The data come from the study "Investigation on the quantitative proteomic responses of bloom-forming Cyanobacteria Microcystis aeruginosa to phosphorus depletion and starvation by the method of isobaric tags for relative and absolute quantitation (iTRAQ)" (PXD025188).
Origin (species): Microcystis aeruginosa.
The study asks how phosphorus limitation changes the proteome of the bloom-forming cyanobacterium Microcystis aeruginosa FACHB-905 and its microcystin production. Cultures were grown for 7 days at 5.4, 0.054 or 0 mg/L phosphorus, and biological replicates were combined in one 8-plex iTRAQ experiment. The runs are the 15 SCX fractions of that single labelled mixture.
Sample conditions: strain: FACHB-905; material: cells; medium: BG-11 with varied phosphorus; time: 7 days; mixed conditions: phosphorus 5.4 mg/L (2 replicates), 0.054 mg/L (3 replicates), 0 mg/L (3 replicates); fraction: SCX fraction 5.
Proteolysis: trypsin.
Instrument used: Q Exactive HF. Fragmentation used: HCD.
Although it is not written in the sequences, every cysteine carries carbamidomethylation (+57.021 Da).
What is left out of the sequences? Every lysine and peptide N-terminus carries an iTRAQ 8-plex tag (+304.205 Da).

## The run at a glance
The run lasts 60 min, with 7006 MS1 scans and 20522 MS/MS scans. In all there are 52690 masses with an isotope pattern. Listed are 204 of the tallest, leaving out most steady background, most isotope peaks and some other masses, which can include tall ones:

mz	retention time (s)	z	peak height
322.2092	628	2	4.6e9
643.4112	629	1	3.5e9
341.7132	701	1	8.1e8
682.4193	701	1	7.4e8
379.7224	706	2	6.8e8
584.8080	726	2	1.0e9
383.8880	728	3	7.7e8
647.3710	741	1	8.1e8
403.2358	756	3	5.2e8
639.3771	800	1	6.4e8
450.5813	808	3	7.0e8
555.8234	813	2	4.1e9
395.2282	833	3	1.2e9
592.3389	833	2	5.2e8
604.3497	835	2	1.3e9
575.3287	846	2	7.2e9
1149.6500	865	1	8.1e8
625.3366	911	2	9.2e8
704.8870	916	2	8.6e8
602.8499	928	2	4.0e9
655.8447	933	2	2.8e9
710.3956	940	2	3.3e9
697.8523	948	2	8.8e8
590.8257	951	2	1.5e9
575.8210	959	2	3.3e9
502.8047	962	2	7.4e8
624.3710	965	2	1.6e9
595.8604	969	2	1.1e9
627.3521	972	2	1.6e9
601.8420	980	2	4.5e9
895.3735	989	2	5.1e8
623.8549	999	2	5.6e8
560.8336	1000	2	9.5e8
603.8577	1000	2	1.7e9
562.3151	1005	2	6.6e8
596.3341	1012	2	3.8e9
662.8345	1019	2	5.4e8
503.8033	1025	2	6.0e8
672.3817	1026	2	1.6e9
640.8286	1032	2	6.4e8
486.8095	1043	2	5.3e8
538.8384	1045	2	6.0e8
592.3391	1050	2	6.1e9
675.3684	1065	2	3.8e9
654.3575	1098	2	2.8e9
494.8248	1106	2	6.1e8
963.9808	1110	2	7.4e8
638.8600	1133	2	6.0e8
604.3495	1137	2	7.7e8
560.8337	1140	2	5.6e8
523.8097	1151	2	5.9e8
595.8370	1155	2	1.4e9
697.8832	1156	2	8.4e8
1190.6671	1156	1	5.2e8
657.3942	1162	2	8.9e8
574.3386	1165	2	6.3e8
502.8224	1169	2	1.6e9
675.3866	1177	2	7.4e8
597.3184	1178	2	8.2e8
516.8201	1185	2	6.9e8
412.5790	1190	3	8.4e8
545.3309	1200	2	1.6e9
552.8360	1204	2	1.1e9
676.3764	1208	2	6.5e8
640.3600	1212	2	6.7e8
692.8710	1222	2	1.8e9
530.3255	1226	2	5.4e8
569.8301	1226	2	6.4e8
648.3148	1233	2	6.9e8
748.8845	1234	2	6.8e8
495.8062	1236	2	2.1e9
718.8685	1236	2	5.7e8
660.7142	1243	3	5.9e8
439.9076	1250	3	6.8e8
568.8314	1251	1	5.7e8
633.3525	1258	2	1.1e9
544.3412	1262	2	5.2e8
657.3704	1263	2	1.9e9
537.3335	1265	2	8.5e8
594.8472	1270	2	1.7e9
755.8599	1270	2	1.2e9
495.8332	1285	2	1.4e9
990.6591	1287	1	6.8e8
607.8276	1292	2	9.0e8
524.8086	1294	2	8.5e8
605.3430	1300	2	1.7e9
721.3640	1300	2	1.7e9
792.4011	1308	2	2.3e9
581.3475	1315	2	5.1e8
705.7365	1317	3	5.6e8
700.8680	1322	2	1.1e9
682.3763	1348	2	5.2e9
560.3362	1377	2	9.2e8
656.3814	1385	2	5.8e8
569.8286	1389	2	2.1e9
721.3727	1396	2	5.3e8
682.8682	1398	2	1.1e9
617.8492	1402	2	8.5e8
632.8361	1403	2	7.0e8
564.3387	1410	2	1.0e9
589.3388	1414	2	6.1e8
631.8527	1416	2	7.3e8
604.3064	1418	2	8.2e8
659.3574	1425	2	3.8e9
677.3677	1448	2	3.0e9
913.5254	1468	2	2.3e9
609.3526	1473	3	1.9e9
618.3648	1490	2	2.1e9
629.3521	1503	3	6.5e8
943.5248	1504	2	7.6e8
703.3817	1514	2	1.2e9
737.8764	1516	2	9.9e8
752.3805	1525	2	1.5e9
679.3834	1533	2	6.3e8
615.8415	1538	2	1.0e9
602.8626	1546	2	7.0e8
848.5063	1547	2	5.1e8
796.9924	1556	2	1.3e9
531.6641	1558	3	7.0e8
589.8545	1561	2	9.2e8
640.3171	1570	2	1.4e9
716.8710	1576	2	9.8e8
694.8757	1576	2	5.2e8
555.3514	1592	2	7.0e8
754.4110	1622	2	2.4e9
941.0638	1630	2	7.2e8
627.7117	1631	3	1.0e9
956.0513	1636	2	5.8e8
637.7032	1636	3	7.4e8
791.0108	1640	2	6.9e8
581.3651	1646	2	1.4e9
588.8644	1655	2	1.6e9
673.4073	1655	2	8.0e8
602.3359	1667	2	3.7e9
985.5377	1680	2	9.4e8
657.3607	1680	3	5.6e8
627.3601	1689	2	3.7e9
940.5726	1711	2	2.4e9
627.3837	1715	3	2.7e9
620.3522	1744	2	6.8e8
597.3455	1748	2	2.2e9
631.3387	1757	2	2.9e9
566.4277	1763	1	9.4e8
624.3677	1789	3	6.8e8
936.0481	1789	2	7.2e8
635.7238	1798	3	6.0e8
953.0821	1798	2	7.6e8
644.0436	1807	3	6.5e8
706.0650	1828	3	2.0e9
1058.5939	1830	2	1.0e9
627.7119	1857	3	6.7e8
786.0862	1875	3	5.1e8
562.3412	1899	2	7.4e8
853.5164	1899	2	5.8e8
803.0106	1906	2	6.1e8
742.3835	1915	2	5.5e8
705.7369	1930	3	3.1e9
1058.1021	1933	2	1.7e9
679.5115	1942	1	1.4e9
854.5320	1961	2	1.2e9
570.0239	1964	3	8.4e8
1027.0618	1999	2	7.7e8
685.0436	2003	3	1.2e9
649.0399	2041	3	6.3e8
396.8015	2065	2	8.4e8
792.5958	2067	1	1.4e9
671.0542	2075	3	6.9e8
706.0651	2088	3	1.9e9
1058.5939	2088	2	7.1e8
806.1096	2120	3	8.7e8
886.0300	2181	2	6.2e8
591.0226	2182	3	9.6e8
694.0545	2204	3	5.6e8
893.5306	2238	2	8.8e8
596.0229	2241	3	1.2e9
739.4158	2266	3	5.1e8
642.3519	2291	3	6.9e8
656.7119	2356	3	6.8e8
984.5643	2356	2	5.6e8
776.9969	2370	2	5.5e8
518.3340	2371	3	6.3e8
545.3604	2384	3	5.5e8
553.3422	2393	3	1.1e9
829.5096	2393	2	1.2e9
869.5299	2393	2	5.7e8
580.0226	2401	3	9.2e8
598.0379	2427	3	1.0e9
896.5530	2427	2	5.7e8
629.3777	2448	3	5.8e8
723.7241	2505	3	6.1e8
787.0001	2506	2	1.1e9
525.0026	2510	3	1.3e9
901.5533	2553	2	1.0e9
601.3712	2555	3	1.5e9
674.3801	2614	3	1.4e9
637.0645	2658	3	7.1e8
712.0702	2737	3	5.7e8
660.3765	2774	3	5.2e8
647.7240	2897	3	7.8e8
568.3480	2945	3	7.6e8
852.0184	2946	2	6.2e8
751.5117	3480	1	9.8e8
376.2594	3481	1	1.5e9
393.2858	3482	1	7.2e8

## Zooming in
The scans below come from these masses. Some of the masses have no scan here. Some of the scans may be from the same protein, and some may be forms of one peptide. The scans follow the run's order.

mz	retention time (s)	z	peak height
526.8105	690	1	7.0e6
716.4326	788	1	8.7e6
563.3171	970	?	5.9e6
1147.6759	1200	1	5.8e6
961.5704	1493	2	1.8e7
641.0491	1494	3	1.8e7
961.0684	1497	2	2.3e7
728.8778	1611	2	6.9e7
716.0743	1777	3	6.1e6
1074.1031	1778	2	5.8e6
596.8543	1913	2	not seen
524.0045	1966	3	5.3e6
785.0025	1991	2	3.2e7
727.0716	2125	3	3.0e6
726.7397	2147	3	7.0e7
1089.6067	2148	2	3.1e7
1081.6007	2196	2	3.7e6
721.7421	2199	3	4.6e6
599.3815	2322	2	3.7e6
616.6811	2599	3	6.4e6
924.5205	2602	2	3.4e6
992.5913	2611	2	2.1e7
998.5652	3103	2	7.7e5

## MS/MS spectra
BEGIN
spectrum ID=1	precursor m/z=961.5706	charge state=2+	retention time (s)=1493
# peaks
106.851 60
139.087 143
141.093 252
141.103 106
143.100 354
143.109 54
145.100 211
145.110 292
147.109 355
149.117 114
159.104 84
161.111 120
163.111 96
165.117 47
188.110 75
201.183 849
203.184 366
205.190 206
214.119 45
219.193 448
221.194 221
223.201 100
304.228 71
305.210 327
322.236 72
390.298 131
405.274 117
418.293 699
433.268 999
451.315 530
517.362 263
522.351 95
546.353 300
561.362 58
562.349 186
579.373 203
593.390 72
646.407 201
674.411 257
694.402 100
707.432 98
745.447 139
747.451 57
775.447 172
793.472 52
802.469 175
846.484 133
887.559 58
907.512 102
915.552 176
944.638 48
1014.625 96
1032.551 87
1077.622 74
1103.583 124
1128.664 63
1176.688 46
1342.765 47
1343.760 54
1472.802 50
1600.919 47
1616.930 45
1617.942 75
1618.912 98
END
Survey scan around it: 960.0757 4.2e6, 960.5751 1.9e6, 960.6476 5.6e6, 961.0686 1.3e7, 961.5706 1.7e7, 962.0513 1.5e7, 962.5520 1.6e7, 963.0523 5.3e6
Putative peptide: QIQAGLVNVDQK with an M+1 precursor
Match confidence: 99%
Protein: Triosephosphate isomerase (tpi, B0JSQ7)
Peak labels:
305.210: whole tag
405.274: a(1)
433.268: b(1)
451.315: y(1)
546.353: b(2)
561.362: y(2)-H2O
562.349: y(2)-NH3
579.373: y(2)
674.411: b(3)
694.402: y(3)
745.447: b(4)
793.472: y(4)
802.469: b(5)
887.559: a(6)
907.512: y(5)
915.552: b(6)
1014.625: b(7)
1128.664: b(8)
1176.688: y(8)
1342.765: b(10)
1343.760: b(10) M+1

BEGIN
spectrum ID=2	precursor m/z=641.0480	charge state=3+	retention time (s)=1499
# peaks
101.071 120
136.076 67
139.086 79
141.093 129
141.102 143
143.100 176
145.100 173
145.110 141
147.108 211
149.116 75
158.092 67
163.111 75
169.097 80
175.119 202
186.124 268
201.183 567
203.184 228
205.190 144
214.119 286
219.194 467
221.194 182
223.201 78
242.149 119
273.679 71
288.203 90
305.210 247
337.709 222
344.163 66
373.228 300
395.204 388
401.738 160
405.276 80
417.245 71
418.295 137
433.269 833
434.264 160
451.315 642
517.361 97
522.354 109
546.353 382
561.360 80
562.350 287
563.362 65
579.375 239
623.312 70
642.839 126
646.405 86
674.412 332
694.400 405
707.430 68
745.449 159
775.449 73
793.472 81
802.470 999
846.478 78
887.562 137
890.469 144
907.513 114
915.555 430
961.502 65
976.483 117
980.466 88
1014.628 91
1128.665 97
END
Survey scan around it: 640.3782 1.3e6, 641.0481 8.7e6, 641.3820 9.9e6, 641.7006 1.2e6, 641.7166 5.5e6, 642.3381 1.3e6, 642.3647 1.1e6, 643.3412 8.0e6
Putative peptide: QIQAGLVNVDQK
Match confidence: 99%
Protein: Triosephosphate isomerase (tpi, B0JSQ7)
Peak labels:
101.071: immonium Q
186.124: internal VN-CO
214.119: internal VN
242.149: internal IQ
305.210: whole tag
405.276: a(1)
433.269: b(1)
451.315: y(1)
546.353: b(2)
561.360: y(2)-H2O
562.350: y(2)-NH3
579.375: y(2)
674.412: b(3)
694.400: y(3)
745.449: b(4)
793.472: y(4)
802.470: b(5)
887.562: a(6)
907.513: y(5)
915.555: b(6)
1014.628: b(7)
1128.665: b(8)

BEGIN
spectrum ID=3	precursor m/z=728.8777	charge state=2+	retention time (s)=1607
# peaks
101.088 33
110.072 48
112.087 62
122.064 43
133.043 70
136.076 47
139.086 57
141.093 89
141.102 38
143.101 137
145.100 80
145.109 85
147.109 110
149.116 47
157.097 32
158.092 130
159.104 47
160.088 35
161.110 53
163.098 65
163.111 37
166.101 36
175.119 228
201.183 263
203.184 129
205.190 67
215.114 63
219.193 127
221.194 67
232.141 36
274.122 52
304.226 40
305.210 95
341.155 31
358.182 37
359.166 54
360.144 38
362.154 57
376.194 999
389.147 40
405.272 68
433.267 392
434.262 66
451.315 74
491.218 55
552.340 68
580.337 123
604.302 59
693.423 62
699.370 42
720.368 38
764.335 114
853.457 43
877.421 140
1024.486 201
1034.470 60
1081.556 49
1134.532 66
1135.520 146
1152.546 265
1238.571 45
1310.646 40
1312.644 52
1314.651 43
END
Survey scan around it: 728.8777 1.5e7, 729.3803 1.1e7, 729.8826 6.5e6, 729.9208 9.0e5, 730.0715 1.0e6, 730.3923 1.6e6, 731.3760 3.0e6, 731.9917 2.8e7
Putative peptide: QFLCLDGSGR
Match confidence: 99%
Protein: mannose-1-phosphate guanylyltransferase (rfbM, B0JXB9)
Peak labels:
112.087: immonium R-NH3
133.043: immonium C(cam)
158.092: y(1)-NH3
175.119: y(1)
215.114: y(2)-NH3
232.141: y(2)
274.122: internal LC
305.210: whole tag
358.182: y(4)-H2O
359.166: y(4)-NH3
376.194: y(4)
389.147: internal CLD
405.272: a(1)
433.267: b(1)
491.218: y(5)
552.340: a(2)
580.337: b(2)
604.302: y(6)
693.423: b(3)
720.368: prec-NH3(2+)
764.335: y(7)
853.457: b(4)
877.421: y(8)
1024.486: y(9)
1081.556: b(6)

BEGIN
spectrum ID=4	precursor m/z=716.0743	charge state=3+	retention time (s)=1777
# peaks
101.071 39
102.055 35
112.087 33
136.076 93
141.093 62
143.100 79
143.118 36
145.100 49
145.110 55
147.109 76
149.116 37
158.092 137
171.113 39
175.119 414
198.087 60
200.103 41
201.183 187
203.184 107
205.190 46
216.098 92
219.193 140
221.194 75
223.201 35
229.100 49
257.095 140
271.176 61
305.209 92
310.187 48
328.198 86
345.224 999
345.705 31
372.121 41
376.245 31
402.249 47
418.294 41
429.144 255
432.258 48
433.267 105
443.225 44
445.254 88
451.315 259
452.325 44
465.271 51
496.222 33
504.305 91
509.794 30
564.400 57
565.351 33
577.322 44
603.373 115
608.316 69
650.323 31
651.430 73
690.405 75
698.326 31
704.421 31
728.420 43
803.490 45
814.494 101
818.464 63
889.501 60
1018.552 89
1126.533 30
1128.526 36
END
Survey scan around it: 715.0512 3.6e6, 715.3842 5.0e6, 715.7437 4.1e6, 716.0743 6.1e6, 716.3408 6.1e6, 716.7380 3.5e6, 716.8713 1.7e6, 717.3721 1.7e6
Putative peptide: QAVTNAENTVYSIK
Match confidence: 90%
Protein: Chaperone protein DnaK (dnaK, B0JW24)
Peak labels:
101.071: immonium Q
102.055: immonium E
136.076: immonium Y
305.209: whole tag
433.267: b(1)
451.315: y(1)
504.305: b(2)
564.400: y(2)
603.373: b(3)
651.430: y(3)
704.421: b(4)
814.494: y(4)
818.464: b(5)
889.501: b(6)

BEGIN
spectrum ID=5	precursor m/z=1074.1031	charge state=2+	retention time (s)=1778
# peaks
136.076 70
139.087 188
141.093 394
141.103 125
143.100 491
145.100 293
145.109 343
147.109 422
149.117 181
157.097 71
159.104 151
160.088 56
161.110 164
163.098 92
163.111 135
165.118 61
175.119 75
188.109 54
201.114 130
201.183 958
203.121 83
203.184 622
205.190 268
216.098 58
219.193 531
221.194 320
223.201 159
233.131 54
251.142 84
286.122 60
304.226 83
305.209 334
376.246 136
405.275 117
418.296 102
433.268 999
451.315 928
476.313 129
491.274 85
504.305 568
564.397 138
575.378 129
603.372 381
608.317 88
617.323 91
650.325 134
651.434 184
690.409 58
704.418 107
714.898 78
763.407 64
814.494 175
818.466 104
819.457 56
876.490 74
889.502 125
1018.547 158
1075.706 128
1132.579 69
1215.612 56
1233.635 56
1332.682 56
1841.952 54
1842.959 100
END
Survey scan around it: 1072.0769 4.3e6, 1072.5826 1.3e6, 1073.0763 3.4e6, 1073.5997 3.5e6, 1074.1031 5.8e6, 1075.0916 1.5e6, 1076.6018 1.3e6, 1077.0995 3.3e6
Putative peptide: QAVTNAENTVYSIK with an M+1 precursor
Match confidence: 99%
Protein: Chaperone protein DnaK (dnaK, B0JW24)
Peak labels:
136.076: immonium Y
305.209: whole tag
405.275: a(1)
433.268: b(1)
451.315: y(1)
476.313: a(2)
504.305: b(2)
564.397: y(2)
575.378: a(3)
603.372: b(3)
651.434: y(3)
704.418: b(4)
763.407: y(11)-H2O(2+)
814.494: y(4)
818.466: b(5)
889.502: b(6)
1018.547: b(7)
1132.579: b(8)
1215.612: b(9)-H2O
1233.635: b(9)
1332.682: b(10)

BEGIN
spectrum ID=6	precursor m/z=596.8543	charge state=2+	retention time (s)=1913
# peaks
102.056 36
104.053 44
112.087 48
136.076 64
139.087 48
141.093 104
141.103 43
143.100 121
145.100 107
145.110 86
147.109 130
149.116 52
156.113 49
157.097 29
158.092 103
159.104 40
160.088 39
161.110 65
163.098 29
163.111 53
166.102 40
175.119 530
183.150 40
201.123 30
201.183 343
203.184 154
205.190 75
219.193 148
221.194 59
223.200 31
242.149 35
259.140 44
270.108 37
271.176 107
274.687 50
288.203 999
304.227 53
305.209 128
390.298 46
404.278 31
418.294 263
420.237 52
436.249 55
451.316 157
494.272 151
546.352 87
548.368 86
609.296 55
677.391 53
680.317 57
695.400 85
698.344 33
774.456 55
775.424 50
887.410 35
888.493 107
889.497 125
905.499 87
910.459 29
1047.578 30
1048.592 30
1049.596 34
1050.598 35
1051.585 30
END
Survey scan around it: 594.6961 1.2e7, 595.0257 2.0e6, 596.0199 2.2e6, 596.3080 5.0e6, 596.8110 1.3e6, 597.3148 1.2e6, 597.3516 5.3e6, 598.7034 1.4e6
Putative peptide: LQMIDIR
Match confidence: 95%
Protein: Chaperone protein DnaK (dnaK, B0JW24)
Peak labels:
104.053: immonium M
112.087: immonium R-NH3
158.092: y(1)-NH3
175.119: y(1)
271.176: y(2)-NH3
288.203: y(2)
305.209: whole tag
390.298: a(1)
418.294: b(1)
546.352: b(2)
677.391: b(3)
905.499: b(5)

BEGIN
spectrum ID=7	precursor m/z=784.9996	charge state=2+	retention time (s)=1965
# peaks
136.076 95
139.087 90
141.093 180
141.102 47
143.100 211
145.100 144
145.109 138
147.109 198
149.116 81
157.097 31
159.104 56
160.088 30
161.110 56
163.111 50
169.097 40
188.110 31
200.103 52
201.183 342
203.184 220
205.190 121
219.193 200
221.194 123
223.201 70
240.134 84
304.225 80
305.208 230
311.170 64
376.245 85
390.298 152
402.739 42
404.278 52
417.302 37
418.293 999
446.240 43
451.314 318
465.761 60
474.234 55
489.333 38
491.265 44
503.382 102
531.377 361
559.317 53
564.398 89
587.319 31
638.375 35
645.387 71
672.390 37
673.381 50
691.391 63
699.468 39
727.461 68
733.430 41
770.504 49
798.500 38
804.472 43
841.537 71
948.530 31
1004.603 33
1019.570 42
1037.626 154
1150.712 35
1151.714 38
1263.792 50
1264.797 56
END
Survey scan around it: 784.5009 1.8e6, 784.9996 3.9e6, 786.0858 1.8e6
Putative peptide: LLPAAAYLK with an M+1 precursor
Match confidence: 99%
Protein: Malate dehydrogenase (mdh, B0JRM6)
Peak labels:
136.076: immonium Y
240.134: internal PAA
305.208: whole tag
311.170: internal PAAA
390.298: a(1)
418.293: b(1)
451.314: y(1)
474.234: internal PAAAY
503.382: a(2)
531.377: b(2)
564.398: y(2)
587.319: internal PAAAYL
699.468: b(4)
727.461: y(3)
770.504: b(5)
798.500: y(4)
841.537: b(6)
1004.603: b(7)
1037.626: y(7)
1150.712: y(8)
1151.714: y(8) M+1

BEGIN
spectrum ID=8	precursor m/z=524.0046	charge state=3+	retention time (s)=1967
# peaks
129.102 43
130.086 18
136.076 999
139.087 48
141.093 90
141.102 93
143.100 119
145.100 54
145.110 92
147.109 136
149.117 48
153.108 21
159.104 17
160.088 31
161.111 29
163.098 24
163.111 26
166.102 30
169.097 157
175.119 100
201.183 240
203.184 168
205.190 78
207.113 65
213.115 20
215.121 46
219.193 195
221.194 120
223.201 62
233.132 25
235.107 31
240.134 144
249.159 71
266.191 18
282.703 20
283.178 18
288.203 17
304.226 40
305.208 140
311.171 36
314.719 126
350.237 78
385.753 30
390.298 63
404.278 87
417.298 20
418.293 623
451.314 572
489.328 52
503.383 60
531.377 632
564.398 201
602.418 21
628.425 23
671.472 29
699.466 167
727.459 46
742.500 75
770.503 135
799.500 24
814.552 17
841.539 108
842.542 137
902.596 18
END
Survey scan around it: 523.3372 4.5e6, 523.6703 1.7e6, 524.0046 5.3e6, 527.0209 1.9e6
Putative peptide: LLPAAAYLK with an M+2 precursor
Match confidence: 99%
Protein: Malate dehydrogenase (mdh, B0JRM6)
Peak labels:
136.076: immonium Y
141.102: internal PA-CO
169.097: internal PA
207.113: internal AY-CO
235.107: internal AY
240.134: internal PAA
282.703: y(2)(2+)
305.208: whole tag
311.171: internal PAAA
390.298: a(1)
418.293: b(1)
451.314: y(1)
503.383: a(2)
531.377: b(2)
564.398: y(2)
628.425: b(3)
671.472: a(4)
699.466: b(4)
727.459: y(3)
770.503: b(5)
841.539: b(6)
842.542: b(6) M+1

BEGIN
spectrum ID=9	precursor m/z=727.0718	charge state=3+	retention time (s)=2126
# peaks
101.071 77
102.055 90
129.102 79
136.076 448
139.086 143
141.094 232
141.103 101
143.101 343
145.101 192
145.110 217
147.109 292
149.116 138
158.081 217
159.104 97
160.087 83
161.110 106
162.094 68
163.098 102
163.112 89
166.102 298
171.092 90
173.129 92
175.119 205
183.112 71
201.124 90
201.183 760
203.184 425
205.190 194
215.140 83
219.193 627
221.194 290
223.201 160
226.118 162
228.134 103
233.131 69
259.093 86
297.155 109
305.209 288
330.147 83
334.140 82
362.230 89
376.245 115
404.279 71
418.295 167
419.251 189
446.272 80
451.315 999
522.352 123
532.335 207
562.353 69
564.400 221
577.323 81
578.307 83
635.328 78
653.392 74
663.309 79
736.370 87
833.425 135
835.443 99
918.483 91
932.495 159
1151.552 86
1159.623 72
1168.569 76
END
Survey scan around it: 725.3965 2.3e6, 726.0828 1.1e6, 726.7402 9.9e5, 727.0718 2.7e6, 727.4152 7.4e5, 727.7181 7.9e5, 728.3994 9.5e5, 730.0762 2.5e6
Putative peptide: SNETVTYSLESVLK with an M+1 precursor
Match confidence: 70%
Protein: DUF4164 domain-containing protein (MAE_26700, B0JIJ4), if the peptide is right
Peak labels:
102.055: immonium E
136.076: immonium Y
305.209: whole tag
451.315: y(1)
564.400: y(2)
635.328: b(3)
736.370: b(4)
835.443: b(5)
918.483: b(6)-H2O
1168.569: b(8)-H2O

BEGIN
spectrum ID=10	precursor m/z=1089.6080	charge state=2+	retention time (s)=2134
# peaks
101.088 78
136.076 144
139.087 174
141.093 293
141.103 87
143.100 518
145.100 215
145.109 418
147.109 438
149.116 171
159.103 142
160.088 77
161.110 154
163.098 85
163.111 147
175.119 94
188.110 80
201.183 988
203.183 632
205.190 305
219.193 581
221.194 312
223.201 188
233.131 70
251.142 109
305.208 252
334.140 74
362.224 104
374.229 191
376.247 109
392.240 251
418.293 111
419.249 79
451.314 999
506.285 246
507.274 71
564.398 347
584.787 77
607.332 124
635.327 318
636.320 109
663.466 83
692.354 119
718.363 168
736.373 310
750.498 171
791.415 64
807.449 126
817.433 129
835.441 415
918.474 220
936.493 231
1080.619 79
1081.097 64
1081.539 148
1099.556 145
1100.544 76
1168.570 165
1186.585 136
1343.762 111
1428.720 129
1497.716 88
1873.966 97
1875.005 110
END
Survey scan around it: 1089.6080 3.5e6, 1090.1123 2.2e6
Putative peptide: SNETVTYSLESVLK
Match confidence: 99%
Protein: DUF4164 domain-containing protein (MAE_26700, B0JIJ4)
Peak labels:
136.076: immonium Y
305.208: whole tag
392.240: b(1)
451.314: y(1)
506.285: b(2)
564.398: y(2)
607.332: a(3)
635.327: b(3)
663.466: y(3)
718.363: b(4)-H2O
736.373: b(4)
750.498: y(4)
807.449: a(5)
817.433: b(5)-H2O
835.441: b(5)
918.474: b(6)-H2O
936.493: b(6)
1081.097: prec-NH3(2+)
1081.539: b(7)-H2O
1099.556: b(7)
1168.570: b(8)-H2O
1186.585: b(8)
1343.762: y(9)
1428.720: b(10)
1497.716: b(11)-H2O

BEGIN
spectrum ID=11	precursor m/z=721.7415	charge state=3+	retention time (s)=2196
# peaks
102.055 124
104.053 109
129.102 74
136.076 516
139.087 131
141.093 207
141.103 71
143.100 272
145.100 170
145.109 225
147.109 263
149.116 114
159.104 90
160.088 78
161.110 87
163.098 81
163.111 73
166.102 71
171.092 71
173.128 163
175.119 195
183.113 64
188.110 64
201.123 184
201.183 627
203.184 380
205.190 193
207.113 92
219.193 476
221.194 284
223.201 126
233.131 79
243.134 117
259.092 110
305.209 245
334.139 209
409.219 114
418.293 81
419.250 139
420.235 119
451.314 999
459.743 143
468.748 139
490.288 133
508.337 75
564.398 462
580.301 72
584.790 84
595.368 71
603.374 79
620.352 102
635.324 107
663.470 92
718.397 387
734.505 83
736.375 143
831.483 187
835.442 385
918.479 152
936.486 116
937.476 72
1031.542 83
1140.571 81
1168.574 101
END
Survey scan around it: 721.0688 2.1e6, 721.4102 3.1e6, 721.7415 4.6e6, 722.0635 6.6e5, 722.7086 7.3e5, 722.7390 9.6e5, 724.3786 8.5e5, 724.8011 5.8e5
Putative peptide: SNETVTYSLEAVLK with an M+1 precursor
Match confidence: 99%
Protein: a variant or close relative of DUF4164 domain-containing protein (MAE_26700, B0JIJ4)
Peak labels:
102.055: immonium E
136.076: immonium Y
305.209: whole tag
451.314: y(1)
564.398: y(2)
635.324: b(3)
663.470: y(3)
734.505: y(4)
736.375: b(4)
835.442: b(5)
918.479: b(6)-H2O
936.486: b(6)
1168.574: b(8)-H2O

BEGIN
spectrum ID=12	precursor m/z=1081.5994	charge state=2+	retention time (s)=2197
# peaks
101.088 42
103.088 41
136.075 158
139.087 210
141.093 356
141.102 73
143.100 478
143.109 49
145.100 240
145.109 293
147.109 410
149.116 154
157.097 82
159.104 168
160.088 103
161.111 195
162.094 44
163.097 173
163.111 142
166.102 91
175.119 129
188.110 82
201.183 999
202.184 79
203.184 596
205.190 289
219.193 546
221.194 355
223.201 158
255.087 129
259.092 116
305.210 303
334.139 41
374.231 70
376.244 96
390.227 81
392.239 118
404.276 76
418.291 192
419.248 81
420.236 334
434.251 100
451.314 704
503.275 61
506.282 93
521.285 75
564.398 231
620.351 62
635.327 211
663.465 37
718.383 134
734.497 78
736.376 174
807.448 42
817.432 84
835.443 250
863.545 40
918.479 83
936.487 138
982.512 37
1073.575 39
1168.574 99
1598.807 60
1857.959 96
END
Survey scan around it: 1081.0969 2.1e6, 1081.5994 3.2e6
Putative peptide: SNETVTYSLEAVLK
Match confidence: 90%
Protein: a variant or close relative of DUF4164 domain-containing protein (MAE_26700, B0JIJ4)
Peak labels:
136.075: immonium Y
305.210: whole tag
392.239: b(1)
451.314: y(1)
506.282: b(2)
564.398: y(2)
635.327: b(3)
663.465: y(3)
734.497: y(4)
736.376: b(4)
807.448: a(5)
817.432: b(5)-H2O
835.443: b(5)
863.545: y(5)
918.479: b(6)-H2O
936.487: b(6)
1168.574: b(8)-H2O
1598.807: b(12)

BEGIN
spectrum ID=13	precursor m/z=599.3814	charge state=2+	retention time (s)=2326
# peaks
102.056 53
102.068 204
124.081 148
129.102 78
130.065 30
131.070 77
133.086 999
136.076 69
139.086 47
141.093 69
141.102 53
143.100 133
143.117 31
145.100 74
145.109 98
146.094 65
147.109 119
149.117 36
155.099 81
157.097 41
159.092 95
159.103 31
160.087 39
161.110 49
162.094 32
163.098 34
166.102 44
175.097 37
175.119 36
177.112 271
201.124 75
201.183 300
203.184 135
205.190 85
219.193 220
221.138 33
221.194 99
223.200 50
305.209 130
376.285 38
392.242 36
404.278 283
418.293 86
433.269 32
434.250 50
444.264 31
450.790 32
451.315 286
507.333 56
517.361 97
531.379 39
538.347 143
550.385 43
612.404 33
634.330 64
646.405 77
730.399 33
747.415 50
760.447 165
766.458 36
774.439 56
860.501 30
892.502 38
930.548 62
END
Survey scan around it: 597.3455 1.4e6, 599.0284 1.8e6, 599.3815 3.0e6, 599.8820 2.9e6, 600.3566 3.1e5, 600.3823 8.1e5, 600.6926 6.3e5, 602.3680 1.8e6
Putative peptide: unidentified

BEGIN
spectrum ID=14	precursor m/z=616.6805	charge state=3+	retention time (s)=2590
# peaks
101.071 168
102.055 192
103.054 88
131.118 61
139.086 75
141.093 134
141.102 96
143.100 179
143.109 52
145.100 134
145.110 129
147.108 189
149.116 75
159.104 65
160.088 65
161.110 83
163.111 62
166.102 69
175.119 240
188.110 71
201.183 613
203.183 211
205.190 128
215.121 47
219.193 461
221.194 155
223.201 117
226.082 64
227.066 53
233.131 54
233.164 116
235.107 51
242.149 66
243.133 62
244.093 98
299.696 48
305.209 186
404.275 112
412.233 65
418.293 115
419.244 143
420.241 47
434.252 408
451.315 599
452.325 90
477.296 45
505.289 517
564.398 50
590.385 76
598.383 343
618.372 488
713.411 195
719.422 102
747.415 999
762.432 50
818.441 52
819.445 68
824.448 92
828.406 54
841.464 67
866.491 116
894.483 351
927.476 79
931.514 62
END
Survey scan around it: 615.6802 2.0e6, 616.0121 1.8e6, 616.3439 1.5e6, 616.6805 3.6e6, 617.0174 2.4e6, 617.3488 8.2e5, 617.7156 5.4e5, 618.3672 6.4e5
Putative peptide: EALEFLQDFK
Match confidence: 99%
Protein: Triosephosphate isomerase (tpi, B0JSQ7)
Peak labels:
101.071: immonium Q
102.055: immonium E
242.149: internal LQ
243.133: internal LE
244.093: internal QD
299.696: y(2)(2+)
305.209: whole tag
412.233: y(4)-H2O(2+)
434.252: b(1)
451.315: y(1)
477.296: a(2)
505.289: b(2)
598.383: y(2)
618.372: b(3)
713.411: y(3)
719.422: a(4)
747.415: b(4)
824.448: y(4)-NH3
841.464: y(4)
866.491: a(5)
894.483: b(5)

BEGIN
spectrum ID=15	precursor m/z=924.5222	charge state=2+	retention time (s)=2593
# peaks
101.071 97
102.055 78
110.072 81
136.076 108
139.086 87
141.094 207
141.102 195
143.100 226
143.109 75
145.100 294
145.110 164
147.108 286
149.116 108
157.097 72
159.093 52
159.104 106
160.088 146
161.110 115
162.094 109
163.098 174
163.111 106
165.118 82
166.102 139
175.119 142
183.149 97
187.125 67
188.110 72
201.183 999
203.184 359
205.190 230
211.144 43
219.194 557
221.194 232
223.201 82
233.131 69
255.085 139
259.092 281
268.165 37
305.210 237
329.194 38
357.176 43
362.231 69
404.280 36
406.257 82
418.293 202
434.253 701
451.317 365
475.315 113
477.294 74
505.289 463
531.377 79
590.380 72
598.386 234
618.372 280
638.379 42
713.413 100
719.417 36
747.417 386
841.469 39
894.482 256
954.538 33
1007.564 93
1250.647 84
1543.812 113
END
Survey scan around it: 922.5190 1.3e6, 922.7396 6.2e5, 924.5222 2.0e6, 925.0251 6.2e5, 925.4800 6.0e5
Same neutral mass as scan 14, at another charge and at about the same time. Recurring here: that scan's b(2), b(3), b(4), b(5), y(1), y(2), y(3) and y(4).
Putative peptide: EALEFLQDFK
Match confidence: 99%
Protein: Triosephosphate isomerase (tpi, B0JSQ7)
Peak labels:
101.071: immonium Q
102.055: immonium E
305.210: whole tag
357.176: internal LQD
406.257: a(1)
434.253: b(1)
451.317: y(1)
477.294: a(2)
505.289: b(2)
590.380: a(3)
598.386: y(2)
618.372: b(3)
713.413: y(3)
719.417: a(4)
747.417: b(4)
841.469: y(4)
894.482: b(5)
1007.564: b(6)
1250.647: b(8)

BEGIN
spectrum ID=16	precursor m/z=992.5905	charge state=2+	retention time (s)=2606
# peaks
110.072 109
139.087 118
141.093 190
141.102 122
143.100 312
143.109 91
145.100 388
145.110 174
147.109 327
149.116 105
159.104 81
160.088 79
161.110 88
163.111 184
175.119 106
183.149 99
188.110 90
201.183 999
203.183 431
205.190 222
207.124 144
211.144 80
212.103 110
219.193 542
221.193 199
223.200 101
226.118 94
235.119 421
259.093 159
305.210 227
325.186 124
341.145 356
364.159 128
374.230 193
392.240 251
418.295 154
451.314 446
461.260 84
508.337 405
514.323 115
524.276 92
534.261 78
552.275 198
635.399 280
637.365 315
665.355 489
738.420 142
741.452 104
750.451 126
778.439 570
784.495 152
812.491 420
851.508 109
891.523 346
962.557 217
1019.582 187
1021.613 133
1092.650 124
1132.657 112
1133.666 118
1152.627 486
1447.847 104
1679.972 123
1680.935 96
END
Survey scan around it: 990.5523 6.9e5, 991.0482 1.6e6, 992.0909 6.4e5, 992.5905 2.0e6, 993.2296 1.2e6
Putative peptide: SCLLLAGLLTEGK with an M+1 precursor
Match confidence: 99%
Protein: 3-phosphoshikimate 1-carboxyvinyltransferase (aroA, B0JV25)
Peak labels:
305.210: whole tag
392.240: b(1)
451.314: y(1)
508.337: y(2)
524.276: a(2)
534.261: b(2)-H2O
552.275: b(2)
637.365: a(3)
665.355: b(3)
738.420: y(4)
778.439: b(4)
851.508: y(5)
891.523: b(5)
962.557: b(6)
1019.582: b(7)
1021.613: y(7)
1092.650: y(8)
1132.657: b(8)
1133.666: b(8) M+1

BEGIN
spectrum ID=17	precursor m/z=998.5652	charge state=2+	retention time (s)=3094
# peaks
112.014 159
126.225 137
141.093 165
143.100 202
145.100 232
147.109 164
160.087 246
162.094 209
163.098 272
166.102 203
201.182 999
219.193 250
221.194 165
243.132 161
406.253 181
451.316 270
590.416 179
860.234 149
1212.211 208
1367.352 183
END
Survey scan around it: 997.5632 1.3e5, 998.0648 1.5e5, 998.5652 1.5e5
Putative peptide: no peptide assigned

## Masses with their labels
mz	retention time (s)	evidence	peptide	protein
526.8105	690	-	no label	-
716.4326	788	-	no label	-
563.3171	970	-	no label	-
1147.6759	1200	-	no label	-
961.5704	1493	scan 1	QIQAGLVNVDQK with an M+1 precursor	tpi
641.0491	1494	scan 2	QIQAGLVNVDQK	tpi
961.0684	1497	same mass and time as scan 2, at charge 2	QIQAGLVNVDQK	tpi
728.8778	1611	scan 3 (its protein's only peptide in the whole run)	QFLCLDGSGR	rfbM (rests on one peptide)
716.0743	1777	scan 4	QAVTNAENTVYSIK	dnaK
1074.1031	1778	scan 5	QAVTNAENTVYSIK with an M+1 precursor	dnaK
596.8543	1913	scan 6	LQMIDIR	dnaK
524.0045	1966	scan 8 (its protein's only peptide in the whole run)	LLPAAAYLK with an M+2 precursor	mdh (rests on one peptide)
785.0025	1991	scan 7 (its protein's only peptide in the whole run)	LLPAAAYLK with an M+1 precursor	mdh (rests on one peptide)
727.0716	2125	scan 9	SNETVTYSLESVLK with an M+1 precursor (uncertain)	DUF4164 domain-containing protein (B0JIJ4), if the peptide is right
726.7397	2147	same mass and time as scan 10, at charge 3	SNETVTYSLESVLK	DUF4164 domain-containing protein (B0JIJ4)
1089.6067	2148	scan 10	SNETVTYSLESVLK	DUF4164 domain-containing protein (B0JIJ4)
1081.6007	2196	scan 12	SNETVTYSLEAVLK	a variant or close relative of DUF4164 domain-containing protein (B0JIJ4)
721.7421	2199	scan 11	SNETVTYSLEAVLK with an M+1 precursor	a variant or close relative of DUF4164 domain-containing protein (B0JIJ4)
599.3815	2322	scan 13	no label	-
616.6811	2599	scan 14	EALEFLQDFK	tpi
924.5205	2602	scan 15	EALEFLQDFK	tpi
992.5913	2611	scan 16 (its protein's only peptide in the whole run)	SCLLLAGLLTEGK with an M+1 precursor	aroA (rests on one peptide)
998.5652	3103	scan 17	no label	-

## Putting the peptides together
- Scans 1, 2, 14 and 15: 2 peptides of Triosephosphate isomerase (tpi, B0JSQ7). These scans cover residues 7-16 and 136-147 of its 230 residues.
- Scans 4, 5 and 6: 2 peptides of Chaperone protein DnaK (dnaK, B0JW24). These scans cover residues 56-69 and 524-530 of its 682 residues.
- Scans 10, 11 and 12: 2 peptides of DUF4164 domain-containing protein (MAE_26700, B0JIJ4) or of its close relatives. Scan 9 may belong here too.